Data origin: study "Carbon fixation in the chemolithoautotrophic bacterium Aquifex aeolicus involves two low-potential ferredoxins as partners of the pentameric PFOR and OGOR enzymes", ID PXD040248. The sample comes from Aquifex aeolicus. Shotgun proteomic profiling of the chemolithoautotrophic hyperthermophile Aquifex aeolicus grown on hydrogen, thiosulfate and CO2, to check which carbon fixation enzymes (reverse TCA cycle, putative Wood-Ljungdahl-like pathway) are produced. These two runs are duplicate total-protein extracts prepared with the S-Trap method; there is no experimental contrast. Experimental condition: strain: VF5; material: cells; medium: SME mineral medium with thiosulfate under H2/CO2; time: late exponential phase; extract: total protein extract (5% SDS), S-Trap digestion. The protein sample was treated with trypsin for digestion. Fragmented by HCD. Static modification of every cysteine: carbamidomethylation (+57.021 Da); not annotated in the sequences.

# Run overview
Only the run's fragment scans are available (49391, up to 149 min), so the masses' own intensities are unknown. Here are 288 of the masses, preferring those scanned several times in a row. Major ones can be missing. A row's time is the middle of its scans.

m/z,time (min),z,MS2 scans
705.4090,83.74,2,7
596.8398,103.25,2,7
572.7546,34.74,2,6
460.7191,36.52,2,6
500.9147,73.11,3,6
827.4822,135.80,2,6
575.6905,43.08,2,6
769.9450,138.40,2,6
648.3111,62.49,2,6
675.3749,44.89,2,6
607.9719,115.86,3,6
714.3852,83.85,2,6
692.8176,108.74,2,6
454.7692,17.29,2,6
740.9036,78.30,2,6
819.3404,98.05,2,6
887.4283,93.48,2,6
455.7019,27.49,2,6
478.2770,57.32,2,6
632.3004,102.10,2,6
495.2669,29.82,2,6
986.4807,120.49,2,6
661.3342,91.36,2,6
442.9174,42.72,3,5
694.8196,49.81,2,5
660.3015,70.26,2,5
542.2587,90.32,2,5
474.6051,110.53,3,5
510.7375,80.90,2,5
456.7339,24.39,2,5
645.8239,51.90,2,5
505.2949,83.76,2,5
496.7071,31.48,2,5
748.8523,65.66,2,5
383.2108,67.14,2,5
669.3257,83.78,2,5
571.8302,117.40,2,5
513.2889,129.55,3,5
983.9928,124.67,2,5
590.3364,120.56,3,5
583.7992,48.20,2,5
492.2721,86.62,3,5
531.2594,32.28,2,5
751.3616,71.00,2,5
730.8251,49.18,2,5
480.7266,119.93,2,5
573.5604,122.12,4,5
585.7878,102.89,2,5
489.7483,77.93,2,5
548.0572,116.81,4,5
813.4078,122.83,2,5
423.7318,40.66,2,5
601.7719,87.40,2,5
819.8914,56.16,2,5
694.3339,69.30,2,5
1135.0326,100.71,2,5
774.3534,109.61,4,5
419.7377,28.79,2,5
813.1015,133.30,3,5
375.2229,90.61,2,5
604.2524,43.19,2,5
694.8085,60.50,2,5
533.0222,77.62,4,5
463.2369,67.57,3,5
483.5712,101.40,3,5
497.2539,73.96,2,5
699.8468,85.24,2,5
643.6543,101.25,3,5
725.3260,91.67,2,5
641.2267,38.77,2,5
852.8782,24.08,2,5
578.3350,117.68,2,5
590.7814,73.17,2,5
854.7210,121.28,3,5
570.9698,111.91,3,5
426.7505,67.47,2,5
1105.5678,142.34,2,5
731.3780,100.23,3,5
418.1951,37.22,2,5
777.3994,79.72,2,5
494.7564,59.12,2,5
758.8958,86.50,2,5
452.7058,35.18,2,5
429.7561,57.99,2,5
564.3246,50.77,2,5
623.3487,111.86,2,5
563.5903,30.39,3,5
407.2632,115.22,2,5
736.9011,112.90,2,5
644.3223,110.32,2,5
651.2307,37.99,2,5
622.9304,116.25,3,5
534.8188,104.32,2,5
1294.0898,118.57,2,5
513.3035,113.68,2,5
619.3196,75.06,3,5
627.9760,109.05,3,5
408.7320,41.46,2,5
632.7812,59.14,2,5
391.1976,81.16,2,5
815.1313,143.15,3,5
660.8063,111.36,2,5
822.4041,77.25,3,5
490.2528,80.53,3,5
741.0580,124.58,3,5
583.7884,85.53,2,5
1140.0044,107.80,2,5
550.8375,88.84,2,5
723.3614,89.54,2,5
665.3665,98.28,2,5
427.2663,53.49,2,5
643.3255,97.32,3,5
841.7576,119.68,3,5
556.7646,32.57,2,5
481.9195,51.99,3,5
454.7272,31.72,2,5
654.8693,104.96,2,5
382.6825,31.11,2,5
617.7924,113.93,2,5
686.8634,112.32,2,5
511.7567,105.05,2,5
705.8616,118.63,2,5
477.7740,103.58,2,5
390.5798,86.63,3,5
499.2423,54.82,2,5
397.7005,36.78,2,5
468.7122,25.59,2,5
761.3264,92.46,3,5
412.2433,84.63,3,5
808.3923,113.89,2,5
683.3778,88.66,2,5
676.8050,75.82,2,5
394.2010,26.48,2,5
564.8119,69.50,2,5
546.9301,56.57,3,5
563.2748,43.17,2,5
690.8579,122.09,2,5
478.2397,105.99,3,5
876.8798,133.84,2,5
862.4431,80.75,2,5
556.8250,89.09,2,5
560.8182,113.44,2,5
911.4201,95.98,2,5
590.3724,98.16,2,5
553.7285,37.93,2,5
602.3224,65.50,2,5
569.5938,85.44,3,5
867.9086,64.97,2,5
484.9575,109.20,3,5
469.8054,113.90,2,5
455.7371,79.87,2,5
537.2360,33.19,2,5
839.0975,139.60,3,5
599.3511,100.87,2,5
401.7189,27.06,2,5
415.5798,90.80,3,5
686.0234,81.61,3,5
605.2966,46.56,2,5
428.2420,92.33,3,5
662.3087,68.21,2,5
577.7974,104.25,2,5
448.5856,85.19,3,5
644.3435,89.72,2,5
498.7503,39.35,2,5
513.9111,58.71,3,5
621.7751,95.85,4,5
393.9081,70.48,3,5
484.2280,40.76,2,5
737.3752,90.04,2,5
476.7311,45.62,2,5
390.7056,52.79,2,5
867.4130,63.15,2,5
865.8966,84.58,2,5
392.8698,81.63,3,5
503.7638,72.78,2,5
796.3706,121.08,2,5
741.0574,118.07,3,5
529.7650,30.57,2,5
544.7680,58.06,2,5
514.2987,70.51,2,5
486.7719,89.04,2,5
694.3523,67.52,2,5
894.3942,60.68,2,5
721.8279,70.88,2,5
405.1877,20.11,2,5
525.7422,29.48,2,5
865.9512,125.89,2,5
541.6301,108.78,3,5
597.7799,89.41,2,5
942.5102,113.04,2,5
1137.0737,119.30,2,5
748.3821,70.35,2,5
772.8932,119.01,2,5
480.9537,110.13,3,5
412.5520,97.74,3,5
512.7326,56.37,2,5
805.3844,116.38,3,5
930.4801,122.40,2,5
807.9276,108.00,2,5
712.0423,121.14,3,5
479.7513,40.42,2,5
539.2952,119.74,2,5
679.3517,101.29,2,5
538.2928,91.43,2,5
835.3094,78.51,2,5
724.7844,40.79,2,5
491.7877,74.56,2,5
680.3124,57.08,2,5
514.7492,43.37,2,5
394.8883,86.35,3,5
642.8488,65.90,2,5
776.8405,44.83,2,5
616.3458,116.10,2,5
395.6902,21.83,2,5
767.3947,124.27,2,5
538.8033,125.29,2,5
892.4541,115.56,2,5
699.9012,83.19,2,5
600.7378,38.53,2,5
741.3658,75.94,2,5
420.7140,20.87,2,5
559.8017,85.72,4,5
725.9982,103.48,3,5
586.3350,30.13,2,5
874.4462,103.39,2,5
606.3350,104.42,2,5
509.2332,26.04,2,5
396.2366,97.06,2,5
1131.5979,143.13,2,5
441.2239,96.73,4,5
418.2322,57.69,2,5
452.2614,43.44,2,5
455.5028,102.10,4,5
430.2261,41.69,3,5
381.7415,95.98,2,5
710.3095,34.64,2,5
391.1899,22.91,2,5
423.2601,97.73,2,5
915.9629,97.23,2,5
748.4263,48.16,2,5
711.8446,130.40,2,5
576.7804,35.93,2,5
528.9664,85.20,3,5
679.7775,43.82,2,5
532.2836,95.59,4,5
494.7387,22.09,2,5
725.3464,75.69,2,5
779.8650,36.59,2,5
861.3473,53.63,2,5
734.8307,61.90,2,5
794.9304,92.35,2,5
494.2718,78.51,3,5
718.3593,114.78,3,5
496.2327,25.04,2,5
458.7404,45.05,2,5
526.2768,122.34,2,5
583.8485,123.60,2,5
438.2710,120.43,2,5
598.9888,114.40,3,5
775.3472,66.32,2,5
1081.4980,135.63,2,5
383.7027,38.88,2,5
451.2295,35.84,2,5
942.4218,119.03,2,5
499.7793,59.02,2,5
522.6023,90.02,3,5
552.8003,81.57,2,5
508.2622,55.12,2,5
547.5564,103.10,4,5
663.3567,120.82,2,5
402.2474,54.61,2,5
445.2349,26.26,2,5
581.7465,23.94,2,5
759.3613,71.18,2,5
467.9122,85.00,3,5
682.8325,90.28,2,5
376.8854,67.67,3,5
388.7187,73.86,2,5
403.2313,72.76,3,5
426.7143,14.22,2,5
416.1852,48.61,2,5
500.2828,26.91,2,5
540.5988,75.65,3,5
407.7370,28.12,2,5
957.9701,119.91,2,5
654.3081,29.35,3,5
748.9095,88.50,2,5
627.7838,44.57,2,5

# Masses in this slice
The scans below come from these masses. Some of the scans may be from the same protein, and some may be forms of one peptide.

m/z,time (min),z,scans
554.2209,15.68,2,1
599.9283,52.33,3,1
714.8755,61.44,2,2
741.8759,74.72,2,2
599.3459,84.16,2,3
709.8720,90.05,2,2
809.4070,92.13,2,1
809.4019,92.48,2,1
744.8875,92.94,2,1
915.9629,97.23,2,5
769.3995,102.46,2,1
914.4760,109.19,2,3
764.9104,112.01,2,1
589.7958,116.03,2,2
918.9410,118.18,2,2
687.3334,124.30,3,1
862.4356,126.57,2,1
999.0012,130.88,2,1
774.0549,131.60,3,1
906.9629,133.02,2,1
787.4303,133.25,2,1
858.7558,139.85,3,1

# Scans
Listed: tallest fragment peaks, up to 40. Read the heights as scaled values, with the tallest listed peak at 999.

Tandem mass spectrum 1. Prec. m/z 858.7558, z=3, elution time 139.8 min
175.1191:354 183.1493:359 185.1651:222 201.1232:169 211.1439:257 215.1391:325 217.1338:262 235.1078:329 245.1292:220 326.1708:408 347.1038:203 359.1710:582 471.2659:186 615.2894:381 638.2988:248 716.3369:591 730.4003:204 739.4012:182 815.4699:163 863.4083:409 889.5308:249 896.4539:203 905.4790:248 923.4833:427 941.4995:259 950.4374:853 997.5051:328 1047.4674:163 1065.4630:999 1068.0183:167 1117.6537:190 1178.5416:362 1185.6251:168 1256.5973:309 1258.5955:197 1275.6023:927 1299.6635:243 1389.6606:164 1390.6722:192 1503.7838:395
First choice: APIIDQTTTPFNPLDSFTYNYR
Posterior probability: 0.99
Ions assigned:
ion	m/z
y1 +R	175.12
y4 +YNY	615.29
y5 +T	716.34
y6 +F	863.41
y7 +S	950.44
y8 +D	1065.46
y9 +L	1178.54
y10 +P	1275.60
y10++	638.30
y11 +N	1389.66
b7	739.40
b9 +TT	941.50
b11 +PF	1185.63
b12 +N	1299.66
y8-H2O	1047.47
y10-NH3	1258.60
b9-H2O	923.48
int(PI-CO)	183.15
int(PI)	211.14
int(PF-CO)	217.13
int(SF)	235.11
int(PF)	245.13
int(PLD)	326.17
int(PFN)	359.17
y11 isotope	1390.67

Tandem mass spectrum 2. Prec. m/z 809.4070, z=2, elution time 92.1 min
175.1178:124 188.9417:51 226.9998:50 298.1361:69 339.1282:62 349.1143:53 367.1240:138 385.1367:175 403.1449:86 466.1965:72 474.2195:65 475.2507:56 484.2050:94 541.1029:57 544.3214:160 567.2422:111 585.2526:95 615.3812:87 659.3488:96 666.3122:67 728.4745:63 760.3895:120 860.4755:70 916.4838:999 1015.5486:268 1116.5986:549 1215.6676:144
First choice: EDGTVTVGVTDIGQAR
Posterior probability: 0.99
Ions assigned:
ion	m/z
y1 +R	175.12
y5	544.32
y6 +D	659.35
y7 +T	760.39
y9 +GV	916.48
y10 +V	1015.55
y11 +T	1116.60
y12 +V	1215.67
b4	403.14
b4-H2O	385.14
b5-H2O	484.21
b6-H2O	585.25

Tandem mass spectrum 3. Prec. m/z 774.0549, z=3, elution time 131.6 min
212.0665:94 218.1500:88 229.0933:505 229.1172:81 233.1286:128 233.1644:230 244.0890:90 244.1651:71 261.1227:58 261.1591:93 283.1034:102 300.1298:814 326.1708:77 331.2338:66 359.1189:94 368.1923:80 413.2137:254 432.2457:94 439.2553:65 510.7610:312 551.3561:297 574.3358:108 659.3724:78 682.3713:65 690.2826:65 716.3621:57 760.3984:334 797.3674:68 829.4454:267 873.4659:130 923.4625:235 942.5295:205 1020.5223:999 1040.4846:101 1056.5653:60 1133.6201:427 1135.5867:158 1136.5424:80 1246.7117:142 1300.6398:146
First choice: LFDKPDLINEDPYGEGWIAK
Posterior probability: 0.99
Ions assigned:
ion	m/z
y2 +AK	218.15
y3 +I	331.23
y5 +GW	574.34
y7 +GE	760.40
y8 +Y	923.46
y9 +P	1020.52
y9++	510.76
b2 +LF	261.16
b6	716.36
b7 +L	829.45
b8 +I	942.53
b9 +N	1056.57
b11 +ED	1300.64
a2	233.16
int(DL)	229.12
int(PY-CO)	233.13
int(PY)	261.12
int(PDL)	326.17
int(NED)	359.12
int(PDLI)	439.26
Probable second peptide in the scan: NNAIIFVDNIDLGK (2+, m/z 773.42): b2 229.09, b3 300.13, b4 413.21, y4 432.25, y6 659.37, y8 873.47, y10 1133.62, y11 1246.71

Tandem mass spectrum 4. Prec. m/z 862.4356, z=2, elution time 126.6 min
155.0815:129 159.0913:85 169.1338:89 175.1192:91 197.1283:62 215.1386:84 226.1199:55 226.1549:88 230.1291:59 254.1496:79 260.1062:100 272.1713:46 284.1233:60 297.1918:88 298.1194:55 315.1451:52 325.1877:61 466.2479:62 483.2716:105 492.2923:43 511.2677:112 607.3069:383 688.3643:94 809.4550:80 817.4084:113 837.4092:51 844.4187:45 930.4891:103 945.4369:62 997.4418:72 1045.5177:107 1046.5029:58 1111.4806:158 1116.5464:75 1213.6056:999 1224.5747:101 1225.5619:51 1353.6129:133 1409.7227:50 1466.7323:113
First choice: WAGPVPADIEGEVVER
Posterior probability: 0.99
Ions assigned:
ion	m/z
y1 +R	175.12
y6	688.36
y7 +E	817.41
y8 +I	930.49
y9 +D	1045.52
y10 +A	1116.55
y11 +P	1213.61
y11++	607.31
y13 +PV	1409.72
y14 +G	1466.73
b3 +WAG	315.15
b5 +PV	511.27
a2	230.13
a5	483.27
int(GP)	155.08
int(PV-CO)	169.13
int(PV)	197.13
int(AGP)	226.12
int(GPV)	254.15
int(PAD)	284.12
int(AGPV)	325.19
immonium W	159.09
Probable second peptide in the scan: GAMIELNCETDFVAR (2+, m/z 863.40): b3 260.11, y4 492.29, y7 837.41, y8 997.44, y9 1111.48, y10 1224.57, y11 1353.61

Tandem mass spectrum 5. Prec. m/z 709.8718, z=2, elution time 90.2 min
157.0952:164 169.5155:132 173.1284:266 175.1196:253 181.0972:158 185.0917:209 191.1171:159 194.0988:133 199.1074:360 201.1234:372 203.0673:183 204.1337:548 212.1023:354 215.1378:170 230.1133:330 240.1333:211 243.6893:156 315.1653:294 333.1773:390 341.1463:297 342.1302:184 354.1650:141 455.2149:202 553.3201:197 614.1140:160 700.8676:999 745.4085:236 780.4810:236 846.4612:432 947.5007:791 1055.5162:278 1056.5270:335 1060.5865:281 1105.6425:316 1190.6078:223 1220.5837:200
First choice: QTEITTDLAIEGK
Posterior probability: 0.99
Ions assigned:
ion	m/z
y2 +GK	204.13
y3 +E	333.18
y7	745.41
y8 +T	846.46
y9 +T	947.50
y10 +I	1060.59
b2 +QT	230.11
y3-H2O	315.17
b2-H2O	212.10
b3-H2O	341.15
b3-NH3	342.13
b4-NH3	455.21
precursor-H2O++	700.87
int(IT)	215.14

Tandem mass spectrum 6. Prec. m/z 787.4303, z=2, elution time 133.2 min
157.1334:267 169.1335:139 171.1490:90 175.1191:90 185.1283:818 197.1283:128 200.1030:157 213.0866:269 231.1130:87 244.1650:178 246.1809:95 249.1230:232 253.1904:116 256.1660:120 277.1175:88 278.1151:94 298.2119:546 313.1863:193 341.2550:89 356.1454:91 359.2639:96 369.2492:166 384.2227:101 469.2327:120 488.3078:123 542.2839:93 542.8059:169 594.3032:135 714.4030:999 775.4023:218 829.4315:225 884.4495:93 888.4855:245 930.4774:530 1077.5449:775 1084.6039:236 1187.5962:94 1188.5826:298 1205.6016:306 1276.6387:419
First choice: LALAQFTDPEELVK
Posterior probability: 0.99
Ions assigned:
ion	m/z
y2 +VK	246.18
y3 +L	359.26
y4 +E	488.31
y6 +PE	714.40
y7 +D	829.43
y8 +T	930.48
y9 +F	1077.54
y10 +Q	1205.60
y11 +A	1276.64
b2 +LA	185.13
b3 +L	298.21
b4 +A	369.25
y3-H2O	341.26
y10-H2O	1187.60
y10-NH3	1188.58
y10-H2O++	594.30
a2	157.13
int(AQ)	200.10
int(DP)	213.09
int(FT-H2O)	231.11
int(FT)	249.12
int(ALA)	256.17
int(LAQ)	313.19
int(PEE)	356.15
int(ALAQ)	384.22

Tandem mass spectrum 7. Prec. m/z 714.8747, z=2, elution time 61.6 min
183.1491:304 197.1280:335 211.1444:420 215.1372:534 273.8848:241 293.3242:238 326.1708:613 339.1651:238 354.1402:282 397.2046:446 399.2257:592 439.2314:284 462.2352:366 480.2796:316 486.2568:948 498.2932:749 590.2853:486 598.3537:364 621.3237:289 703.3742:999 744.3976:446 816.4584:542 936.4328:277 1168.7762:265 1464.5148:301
First choice: EIQQNILQNNSK
Posterior probability: 0.90
Ions assigned:
ion	m/z
y4	462.24
y5 +Q	590.29
y6 +L	703.37
y7 +I	816.46
a2	215.14

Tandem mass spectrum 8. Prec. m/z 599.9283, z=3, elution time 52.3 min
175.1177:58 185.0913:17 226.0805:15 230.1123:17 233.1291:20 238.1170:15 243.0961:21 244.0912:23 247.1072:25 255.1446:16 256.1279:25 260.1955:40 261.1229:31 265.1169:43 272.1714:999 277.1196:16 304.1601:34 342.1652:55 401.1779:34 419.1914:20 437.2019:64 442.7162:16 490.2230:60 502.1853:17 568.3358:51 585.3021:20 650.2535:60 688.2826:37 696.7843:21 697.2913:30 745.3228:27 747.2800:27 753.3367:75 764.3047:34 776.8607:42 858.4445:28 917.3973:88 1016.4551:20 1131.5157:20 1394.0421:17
First choice: EYIEREDVNCGEER
Posterior probability: 0.99
Ions assigned:
ion	m/z
y1 +R	175.12
y2 +E	304.16
y4 +GE	490.22
y5 +C	650.25
y6 +N	764.30
y11++	696.78
y12++ +I	753.34
y11-NH3++	688.28
b7-H2O	917.40
b8-H2O	1016.46
a2	265.12
int(RED)	401.18
y11++ isotope	697.29

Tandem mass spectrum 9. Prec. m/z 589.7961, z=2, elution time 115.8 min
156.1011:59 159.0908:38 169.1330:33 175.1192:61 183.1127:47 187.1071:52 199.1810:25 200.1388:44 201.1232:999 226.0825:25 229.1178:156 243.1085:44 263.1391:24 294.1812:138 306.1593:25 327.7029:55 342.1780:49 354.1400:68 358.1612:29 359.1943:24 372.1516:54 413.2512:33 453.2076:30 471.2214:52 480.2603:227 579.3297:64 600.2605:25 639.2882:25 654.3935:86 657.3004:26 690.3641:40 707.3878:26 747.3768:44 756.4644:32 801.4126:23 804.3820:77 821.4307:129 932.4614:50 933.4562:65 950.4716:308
First choice: DIENQVWFK
Posterior probability: 0.99
Ions assigned:
ion	m/z
y2 +FK	294.18
y3 +W	480.26
y4 +V	579.33
y5 +Q	707.39
y6 +N	821.43
y7 +E	950.47
b2 +DI	229.12
b3 +E	358.16
b5 +NQ	600.26
y5-NH3	690.36
y7-H2O	932.46
a2	201.12
int(NQ)	243.11
int(NQV)	342.18
int(ENQ-H2O)	354.14
int(ENQ)	372.15
int(ENQV)	471.22
immonium W	159.09

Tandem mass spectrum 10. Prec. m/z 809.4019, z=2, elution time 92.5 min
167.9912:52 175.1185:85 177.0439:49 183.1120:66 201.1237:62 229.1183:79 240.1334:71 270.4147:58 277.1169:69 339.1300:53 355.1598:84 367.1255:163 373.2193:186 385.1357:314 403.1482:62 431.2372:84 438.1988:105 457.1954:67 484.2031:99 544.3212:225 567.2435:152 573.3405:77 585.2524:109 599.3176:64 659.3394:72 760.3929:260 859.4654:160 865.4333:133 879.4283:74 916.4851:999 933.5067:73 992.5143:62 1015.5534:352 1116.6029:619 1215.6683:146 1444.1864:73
Same precursor as scan 2 and at about the same time. The peaks in common include scan 2's y1, y5, y6, y7, y9, y10, y11 and y12.
First choice: EDGTVTVGVTDIGQAR
Posterior probability: 0.90
Ions assigned:
ion	m/z
y1 +R	175.12
y4 +GQA	431.24
y5 +I	544.32
y6 +D	659.34
y7 +T	760.39
y8 +V	859.47
y9 +G	916.49
y10 +V	1015.55
y11 +T	1116.60
y12 +V	1215.67
b4	403.15
b4-H2O	385.14
b5-H2O	484.20
b6-H2O	585.25
int(TV-H2O)	183.11
int(TV)	201.12
int(DI)	229.12

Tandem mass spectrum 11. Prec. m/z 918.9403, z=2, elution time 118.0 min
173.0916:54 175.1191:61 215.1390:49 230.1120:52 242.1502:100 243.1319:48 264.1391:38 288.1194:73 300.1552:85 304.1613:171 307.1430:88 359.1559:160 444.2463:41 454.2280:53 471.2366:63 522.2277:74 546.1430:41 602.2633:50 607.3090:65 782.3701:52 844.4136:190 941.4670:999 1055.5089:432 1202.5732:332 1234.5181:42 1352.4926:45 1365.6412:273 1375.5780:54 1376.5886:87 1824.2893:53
First choice: ATGEIYFNPPTNLDER
Posterior probability: 0.99
Ions assigned:
ion	m/z
y1 +R	175.12
y2 +E	304.16
y7	844.41
y8 +P	941.47
y8++	471.24
y9 +N	1055.51
y10 +F	1202.57
y11 +Y	1365.64
b2 +AT	173.09
b3 +G	230.11
b4 +E	359.16
b7 +IYF	782.37
b5-H2O	454.23
int(EI-CO)	215.14
int(EI)	243.13
int(TGE)	288.12
int(GEI)	300.16

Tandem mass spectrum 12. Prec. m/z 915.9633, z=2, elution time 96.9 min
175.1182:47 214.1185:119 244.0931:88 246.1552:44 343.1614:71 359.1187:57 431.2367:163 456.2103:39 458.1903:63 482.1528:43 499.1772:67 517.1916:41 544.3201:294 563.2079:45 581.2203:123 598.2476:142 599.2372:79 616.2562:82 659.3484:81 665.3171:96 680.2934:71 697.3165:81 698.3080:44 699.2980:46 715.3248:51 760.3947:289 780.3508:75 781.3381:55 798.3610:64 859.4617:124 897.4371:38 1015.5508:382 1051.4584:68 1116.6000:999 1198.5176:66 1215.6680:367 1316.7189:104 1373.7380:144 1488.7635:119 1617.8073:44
Against scan 2, this peptide measures about 213.11 Da heavier. The peaks in common include that scan's y1, y5, y6, y7, y10, y11 and y12. Moved by the same mass: scan 2's b4 to 616.26 (b6 here).
First choice: VNEDGTVTVGVTDIGQAR
Posterior probability: 0.99
Ions assigned:
ion	m/z
y1 +R	175.12
y2 +A	246.16
y4 +GQ	431.24
y5 +I	544.32
y6 +D	659.35
y7 +T	760.39
y8 +V	859.46
y10 +VG	1015.55
y11 +T	1116.60
y12 +V	1215.67
y13 +T	1316.72
y14 +G	1373.74
y15 +D	1488.76
y16 +E	1617.81
b2 +VN	214.12
b3 +E	343.16
b4 +D	458.19
b6 +GT	616.26
b7 +V	715.32
b6-H2O	598.25
b7-H2O	697.32
b8-H2O	798.36
b9-H2O	897.44
int(NE)	244.09
int(NED)	359.12

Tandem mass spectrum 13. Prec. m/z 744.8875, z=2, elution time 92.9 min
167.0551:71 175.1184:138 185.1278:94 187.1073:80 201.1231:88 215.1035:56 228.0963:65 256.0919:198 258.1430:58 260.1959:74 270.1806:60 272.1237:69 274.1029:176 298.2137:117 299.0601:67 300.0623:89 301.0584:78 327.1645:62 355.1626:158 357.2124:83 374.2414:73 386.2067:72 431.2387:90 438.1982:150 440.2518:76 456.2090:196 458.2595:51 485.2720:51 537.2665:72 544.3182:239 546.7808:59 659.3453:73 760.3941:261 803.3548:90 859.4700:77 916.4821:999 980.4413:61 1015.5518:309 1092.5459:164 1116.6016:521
Relative to scan 10, this peptide measures about 129.03 Da lighter. Recurring here: that scan's y4, y5, y6, y7, y8, y9, y10 and y11.
First choice: DGTVTVGVTDIGQAR
Posterior probability: 0.99
Ions assigned:
ion	m/z
y1 +R	175.12
y4 +GQA	431.24
y5 +I	544.32
y6 +D	659.35
y7 +T	760.39
y8 +V	859.47
y9 +G	916.48
y10 +V	1015.55
y11 +T	1116.60
b3 +DGT	274.10
b3-H2O	256.09
b4-H2O	355.16
b5-H2O	456.21
int(TV)	201.12
int(GTV)	258.14
int(VTVG)	357.21

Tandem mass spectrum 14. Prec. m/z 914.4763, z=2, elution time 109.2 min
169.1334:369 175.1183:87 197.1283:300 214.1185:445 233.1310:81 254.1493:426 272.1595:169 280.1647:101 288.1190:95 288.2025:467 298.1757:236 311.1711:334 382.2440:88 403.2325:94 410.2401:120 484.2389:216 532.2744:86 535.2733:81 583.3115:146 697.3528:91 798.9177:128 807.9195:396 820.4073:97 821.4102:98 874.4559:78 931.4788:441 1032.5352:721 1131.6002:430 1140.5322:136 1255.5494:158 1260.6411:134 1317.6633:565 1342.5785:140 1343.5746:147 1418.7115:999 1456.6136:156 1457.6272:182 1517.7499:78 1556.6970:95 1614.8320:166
First choice: VNPVTGEVTGTQLEDIR
Posterior probability: 0.99
Ions assigned:
ion	m/z
y1 +R	175.12
y2 +I	288.20
y3 +D	403.23
y4 +E	532.27
y7 +TQL	874.46
y8 +G	931.48
y9 +T	1032.54
y10 +V	1131.60
y11 +E	1260.64
y12 +G	1317.66
y13 +T	1418.71
y15 +PV	1614.83
y15++	807.92
b2 +VN	214.12
b3 +P	311.17
b4 +V	410.24
b7 +TGE	697.35
y15-H2O++	798.92
a4	382.24
int(PV-CO)	169.13
int(PV)	197.13
int(PVT-H2O)	280.16
int(TGE)	288.12
int(PVT)	298.18
int(PVTGE)	484.24
int(PVTGEV)	583.31

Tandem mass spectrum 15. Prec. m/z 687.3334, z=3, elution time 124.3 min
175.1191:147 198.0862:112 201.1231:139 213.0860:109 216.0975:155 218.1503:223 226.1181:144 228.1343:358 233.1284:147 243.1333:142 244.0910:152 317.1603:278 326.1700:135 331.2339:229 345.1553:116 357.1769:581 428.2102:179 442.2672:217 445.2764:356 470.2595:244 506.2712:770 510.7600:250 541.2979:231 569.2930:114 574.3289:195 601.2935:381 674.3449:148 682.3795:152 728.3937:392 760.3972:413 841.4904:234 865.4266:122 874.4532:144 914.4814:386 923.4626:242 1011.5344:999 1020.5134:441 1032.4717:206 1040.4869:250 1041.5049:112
Relative to scan 3, the neutral mass is about 260.16 Da lighter. Shared peaks include that scan's y2, y3, y5, y7, y8, y9 and y9++. Moved by the same mass: scan 3's b7 to 569.29 (b5 here), b8 to 682.38 (b6 here), b11 to 1040.49 (b9 here).
First choice: DKPDLINEDPYGEGWIAK
Posterior probability: 0.90
Ions assigned:
ion	m/z
y2 +AK	218.15
y3 +I	331.23
y5 +GW	574.33
y7 +GE	760.40
y8 +Y	923.46
y9 +P	1020.51
y9++	510.76
b5	569.29
b6 +I	682.38
b9 +NED	1040.49
y2-NH3	201.12
b2-H2O	226.12
a5	541.30
int(GEG)	244.09
int(PDL)	326.17
int(INE)	357.18
int(LINE)	470.26

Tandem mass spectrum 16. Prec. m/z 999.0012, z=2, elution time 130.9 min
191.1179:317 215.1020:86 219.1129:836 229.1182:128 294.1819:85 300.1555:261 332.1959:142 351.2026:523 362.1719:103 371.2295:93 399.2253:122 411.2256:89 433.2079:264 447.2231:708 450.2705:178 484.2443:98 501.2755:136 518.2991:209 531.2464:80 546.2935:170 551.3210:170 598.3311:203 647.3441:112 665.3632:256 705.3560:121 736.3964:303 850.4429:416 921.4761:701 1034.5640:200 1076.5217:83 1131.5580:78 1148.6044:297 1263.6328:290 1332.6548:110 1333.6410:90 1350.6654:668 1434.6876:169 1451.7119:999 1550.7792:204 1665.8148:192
First choice: FALDVTSDNLANANTVGFK
Posterior probability: 0.99
Ions assigned:
ion	m/z
y2 +FK	294.18
y3 +G	351.20
y4 +V	450.27
y5 +T	551.32
y6 +N	665.36
y7 +A	736.40
y8 +N	850.44
y9 +A	921.48
y10 +L	1034.56
y11 +N	1148.60
y12 +D	1263.63
y13 +S	1350.67
y14 +T	1451.71
y15 +V	1550.78
y16 +D	1665.81
b2 +FA	219.11
b3 +L	332.20
b4 +D	447.22
b5 +V	546.29
b6 +T	647.34
b10	1076.52
b13 +ANA	1332.65
y13-NH3	1333.64
y14-NH3	1434.69
a2	191.12
a5	518.30
int(DV)	215.10
int(LD)	229.12
int(ALD)	300.16
int(ALDV)	399.23

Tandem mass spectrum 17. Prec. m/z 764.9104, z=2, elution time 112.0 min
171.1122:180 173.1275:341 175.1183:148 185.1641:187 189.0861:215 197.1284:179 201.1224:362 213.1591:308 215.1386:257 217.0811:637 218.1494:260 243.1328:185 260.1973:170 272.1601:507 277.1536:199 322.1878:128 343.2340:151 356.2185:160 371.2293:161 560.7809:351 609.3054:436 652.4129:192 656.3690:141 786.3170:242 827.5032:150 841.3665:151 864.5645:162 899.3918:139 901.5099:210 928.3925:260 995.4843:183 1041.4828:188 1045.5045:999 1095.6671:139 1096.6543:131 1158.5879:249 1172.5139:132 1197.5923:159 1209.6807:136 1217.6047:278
First choice: unknown

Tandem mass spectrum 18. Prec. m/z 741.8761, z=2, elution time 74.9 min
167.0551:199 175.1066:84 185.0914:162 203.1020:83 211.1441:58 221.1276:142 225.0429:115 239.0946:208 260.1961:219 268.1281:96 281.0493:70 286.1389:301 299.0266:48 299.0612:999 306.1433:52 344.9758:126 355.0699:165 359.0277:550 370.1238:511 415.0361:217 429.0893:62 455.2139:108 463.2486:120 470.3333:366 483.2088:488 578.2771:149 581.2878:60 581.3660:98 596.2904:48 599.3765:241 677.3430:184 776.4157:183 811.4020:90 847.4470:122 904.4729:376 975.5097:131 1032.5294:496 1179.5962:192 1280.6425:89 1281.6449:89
First choice: TTTFGAGAVVDSTQK
Posterior probability: 0.99
Ions assigned:
ion	m/z
y4	463.25
y5 +D	578.28
y6 +V	677.34
y7 +V	776.42
y8 +A	847.45
y9 +G	904.47
y10 +A	975.51
y11 +G	1032.53
y12 +F	1179.60
y13 +T	1280.64
b2 +TT	203.10
b2-H2O	185.09
b3-H2O	286.14
a2	175.11
int(TFG)	306.14
y13 isotope	1281.64

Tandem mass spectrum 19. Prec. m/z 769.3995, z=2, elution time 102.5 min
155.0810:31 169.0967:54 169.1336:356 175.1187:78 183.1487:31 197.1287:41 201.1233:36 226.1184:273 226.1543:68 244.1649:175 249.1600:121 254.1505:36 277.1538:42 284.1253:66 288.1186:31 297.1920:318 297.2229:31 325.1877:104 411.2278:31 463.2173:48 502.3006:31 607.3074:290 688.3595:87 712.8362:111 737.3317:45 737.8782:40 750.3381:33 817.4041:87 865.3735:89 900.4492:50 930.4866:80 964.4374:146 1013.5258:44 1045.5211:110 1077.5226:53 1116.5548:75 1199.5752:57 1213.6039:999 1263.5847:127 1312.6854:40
Compared with scan 4, the neutral mass is about 186.07 Da lighter. Recurring here: that scan's y1, y6, y7, y8, y9, y10, y11 and y11++. Shifted by that mass: scan 4's b5 to 325.19 (b4 here).
First choice: AGPVPADIEGEVVER
Posterior probability: 0.99
Ions assigned:
ion	m/z
y1 +R	175.12
y4 +VVE	502.30
y6 +GE	688.36
y7 +E	817.40
y8 +I	930.49
y9 +D	1045.52
y10 +A	1116.55
y11 +P	1213.60
y11++	607.31
y12 +V	1312.69
b3 +AGP	226.12
b4 +V	325.19
a4	297.19
int(GP)	155.08
int(PA)	169.10
int(PV-CO)	169.13
int(PV)	197.13
int(GPV)	254.15
int(PAD)	284.13

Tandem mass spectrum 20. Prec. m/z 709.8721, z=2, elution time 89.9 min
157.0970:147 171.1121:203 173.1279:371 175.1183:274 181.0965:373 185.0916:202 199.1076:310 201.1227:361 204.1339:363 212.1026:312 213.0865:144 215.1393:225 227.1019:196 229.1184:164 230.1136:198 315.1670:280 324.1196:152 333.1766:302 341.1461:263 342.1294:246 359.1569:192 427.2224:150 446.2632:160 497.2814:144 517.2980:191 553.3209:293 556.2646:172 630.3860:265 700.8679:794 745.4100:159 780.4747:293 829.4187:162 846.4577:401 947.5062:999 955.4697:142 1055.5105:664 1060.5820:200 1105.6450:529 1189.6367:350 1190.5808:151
The same precursor as scan 5 and at about the same time. Recurring here: scan 5's b2, y2, y3, y7, y8, y9 and y10.
First choice: QTEITTDLAIEGK
Posterior probability: 0.99
Ions assigned:
ion	m/z
y2 +GK	204.13
y3 +E	333.18
y4 +I	446.26
y5 +A	517.30
y6 +L	630.39
y7 +D	745.41
y8 +T	846.46
y9 +T	947.51
y10 +I	1060.58
y11 +E	1189.64
b2 +QT	230.11
b3 +E	359.16
y3-H2O	315.17
b2-H2O	212.10
b2-NH3	213.09
b3-H2O	341.15
b3-NH3	342.13
b5-NH3	556.26
b9-H2O	955.47
precursor-H2O++	700.87
int(DL-CO)	201.12
int(IT)	215.14
int(DL)	229.12

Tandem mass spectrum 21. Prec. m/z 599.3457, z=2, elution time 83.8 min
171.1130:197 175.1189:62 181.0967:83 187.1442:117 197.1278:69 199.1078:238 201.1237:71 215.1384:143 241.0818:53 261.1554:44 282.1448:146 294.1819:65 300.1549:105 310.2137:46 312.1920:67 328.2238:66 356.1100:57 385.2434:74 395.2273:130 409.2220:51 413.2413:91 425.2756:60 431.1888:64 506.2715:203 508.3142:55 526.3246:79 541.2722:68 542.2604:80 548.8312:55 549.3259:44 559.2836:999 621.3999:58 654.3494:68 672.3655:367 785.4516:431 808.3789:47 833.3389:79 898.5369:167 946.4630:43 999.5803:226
First choice: TPTILLPGGSNK
Posterior probability: 0.99
Ions assigned:
ion	m/z
y2 +NK	261.16
y6	559.28
y7 +L	672.37
y8 +L	785.45
y9 +I	898.54
y10 +T	999.58
b2 +TP	199.11
b3 +T	300.15
b4 +I	413.24
b5 +L	526.32
y6-H2O	541.27
y6-NH3	542.26
y7-H2O	654.35
b2-H2O	181.10
b3-H2O	282.14
b4-H2O	395.23
b5-H2O	508.31
b6-H2O	621.40
a2	171.11
a4	385.24
int(TI-CO)	187.14
int(TI-H2O)	197.13
int(TI)	215.14
int(PTI-H2O)	294.18
int(TIL-H2O)	310.21
int(PTI)	312.19
int(TIL)	328.22
int(PTIL)	425.28

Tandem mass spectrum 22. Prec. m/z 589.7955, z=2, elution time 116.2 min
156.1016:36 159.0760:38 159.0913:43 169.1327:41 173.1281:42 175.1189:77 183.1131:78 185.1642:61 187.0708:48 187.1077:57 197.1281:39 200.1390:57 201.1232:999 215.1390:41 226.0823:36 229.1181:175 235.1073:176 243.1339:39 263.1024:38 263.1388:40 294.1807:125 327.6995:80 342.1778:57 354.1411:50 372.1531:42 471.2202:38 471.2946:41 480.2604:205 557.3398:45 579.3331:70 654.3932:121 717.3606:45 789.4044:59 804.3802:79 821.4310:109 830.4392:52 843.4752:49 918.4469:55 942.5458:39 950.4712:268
The same precursor as scan 9 and at about the same time. Recurring here: scan 9's b2, y2, y3, y4, y6 and y7.
First choice: DIENQVWFK
Posterior probability: 0.99
Ions assigned:
ion	m/z
y2 +FK	294.18
y3 +W	480.26
y4 +V	579.33
y6 +NQ	821.43
y7 +E	950.47
b2 +DI	229.12
a2	201.12
int(IE-CO)	215.14
int(IE)	243.13
int(NQV)	342.18
int(ENQ-H2O)	354.14
int(ENQ)	372.15
int(ENQV)	471.22
immonium W	159.09

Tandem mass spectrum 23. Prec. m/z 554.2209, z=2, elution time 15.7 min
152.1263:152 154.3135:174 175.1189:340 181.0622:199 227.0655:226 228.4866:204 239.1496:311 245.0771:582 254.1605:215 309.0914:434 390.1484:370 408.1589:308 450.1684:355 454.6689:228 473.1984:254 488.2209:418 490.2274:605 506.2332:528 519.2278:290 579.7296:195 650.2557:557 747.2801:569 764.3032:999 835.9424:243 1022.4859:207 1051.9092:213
Relative to scan 8, this peptide measures about 690.34 Da lighter. Recurring here: scan 8's y1, y4, y5 and y6.
First choice: EDVNCGEER
Posterior probability: 0.95
Ions assigned:
ion	m/z
y1 +R	175.12
y4 +GEE	490.23
y5 +C	650.26
y6 +N	764.30
b2 +ED	245.08
y4-NH3	473.20
y6-NH3	747.28
b2-H2O	227.07

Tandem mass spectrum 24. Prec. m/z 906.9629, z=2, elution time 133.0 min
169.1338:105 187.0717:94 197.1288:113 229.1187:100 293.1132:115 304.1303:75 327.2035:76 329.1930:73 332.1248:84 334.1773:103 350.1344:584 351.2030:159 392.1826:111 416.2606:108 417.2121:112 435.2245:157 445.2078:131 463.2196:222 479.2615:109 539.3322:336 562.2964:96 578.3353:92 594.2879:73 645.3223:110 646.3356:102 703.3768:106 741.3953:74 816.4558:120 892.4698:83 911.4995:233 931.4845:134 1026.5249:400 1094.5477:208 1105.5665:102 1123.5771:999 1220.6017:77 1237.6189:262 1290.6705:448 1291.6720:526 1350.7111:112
First choice: EGYLINPN[Deamidated]GLYVQGFK
Posterior probability: 0.99
Ions assigned:
ion	m/z
y3 +GFK	351.20
y4 +Q	479.26
y5 +V	578.34
y6 +Y	741.40
y8 +GL	911.50
y9 +N[Deamidated]	1026.52
y10 +P	1123.58
y10++	562.30
y11 +N	1237.62
y12 +I	1350.71
b2 +EG	187.07
b3 +Y	350.13
b4 +L	463.22
y3-NH3	334.18
y11-NH3	1220.60
b3-H2O	332.12
b4-H2O	445.21
a4	435.22
int(PN[Deamidated]GLYV)	645.32

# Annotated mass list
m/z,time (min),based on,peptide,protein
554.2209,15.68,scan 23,EDVNCGEER,gcvH2
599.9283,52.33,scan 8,EYIEREDVNCGEER,gcvH2
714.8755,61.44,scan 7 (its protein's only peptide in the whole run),EIQQNILQNNSK,Flagellar protein FlaG (O67804) (rests on one peptide)
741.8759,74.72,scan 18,TTTFGAGAVVDSTQK,flgE
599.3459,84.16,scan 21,TPTILLPGGSNK,flgE
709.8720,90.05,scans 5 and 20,QTEITTDLAIEGK,flgE
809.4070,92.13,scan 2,EDGTVTVGVTDIGQAR,gcvH2
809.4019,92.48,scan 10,EDGTVTVGVTDIGQAR,gcvH2
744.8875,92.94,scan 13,DGTVTVGVTDIGQAR,gcvH2
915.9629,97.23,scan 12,VNEDGTVTVGVTDIGQAR,gcvH2
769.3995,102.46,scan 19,AGPVPADIEGEVVER,gcvH2
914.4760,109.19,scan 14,VNPVTGEVTGTQLEDIR,flgE
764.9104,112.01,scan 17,not assigned,-
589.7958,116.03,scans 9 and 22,DIENQVWFK,gcvH2
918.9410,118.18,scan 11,ATGEIYFNPPTNLDER,flgE
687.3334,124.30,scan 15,DKPDLINEDPYGEGWIAK,gcvH2
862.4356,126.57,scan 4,WAGPVPADIEGEVVER,gcvH2
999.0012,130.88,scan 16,FALDVTSDNLANANTVGFK,flgE
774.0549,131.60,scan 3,LFDKPDLINEDPYGEGWIAK,gcvH2
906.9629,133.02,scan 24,EGYLINPN[Deamidated]GLYVQGFK,flgE
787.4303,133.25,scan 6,LALAQFTDPEELVK,flgE
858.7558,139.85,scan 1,APIIDQTTTPFNPLDSFTYNYR,flgE

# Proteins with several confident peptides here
- Scans 1, 5, 6, 11, 14, 16, 18, 20, 21 and 24: 9 peptides of Flagellar hook protein FlgE (flgE, O67711). These scans cover residues 17-35, 61-75, 84-96, 122-154, 163-200, 414-427 and 438-449 of its 482 residues.
- Scans 2, 3, 4, 8, 9, 10, 12, 13, 15, 19, 22 and 23: 10 peptides of Glycine cleavage system H protein 2 (gcvH2, O67573). These scans cover residues 20-46, 76-91, 95-114 and 139-152 of its 161 residues.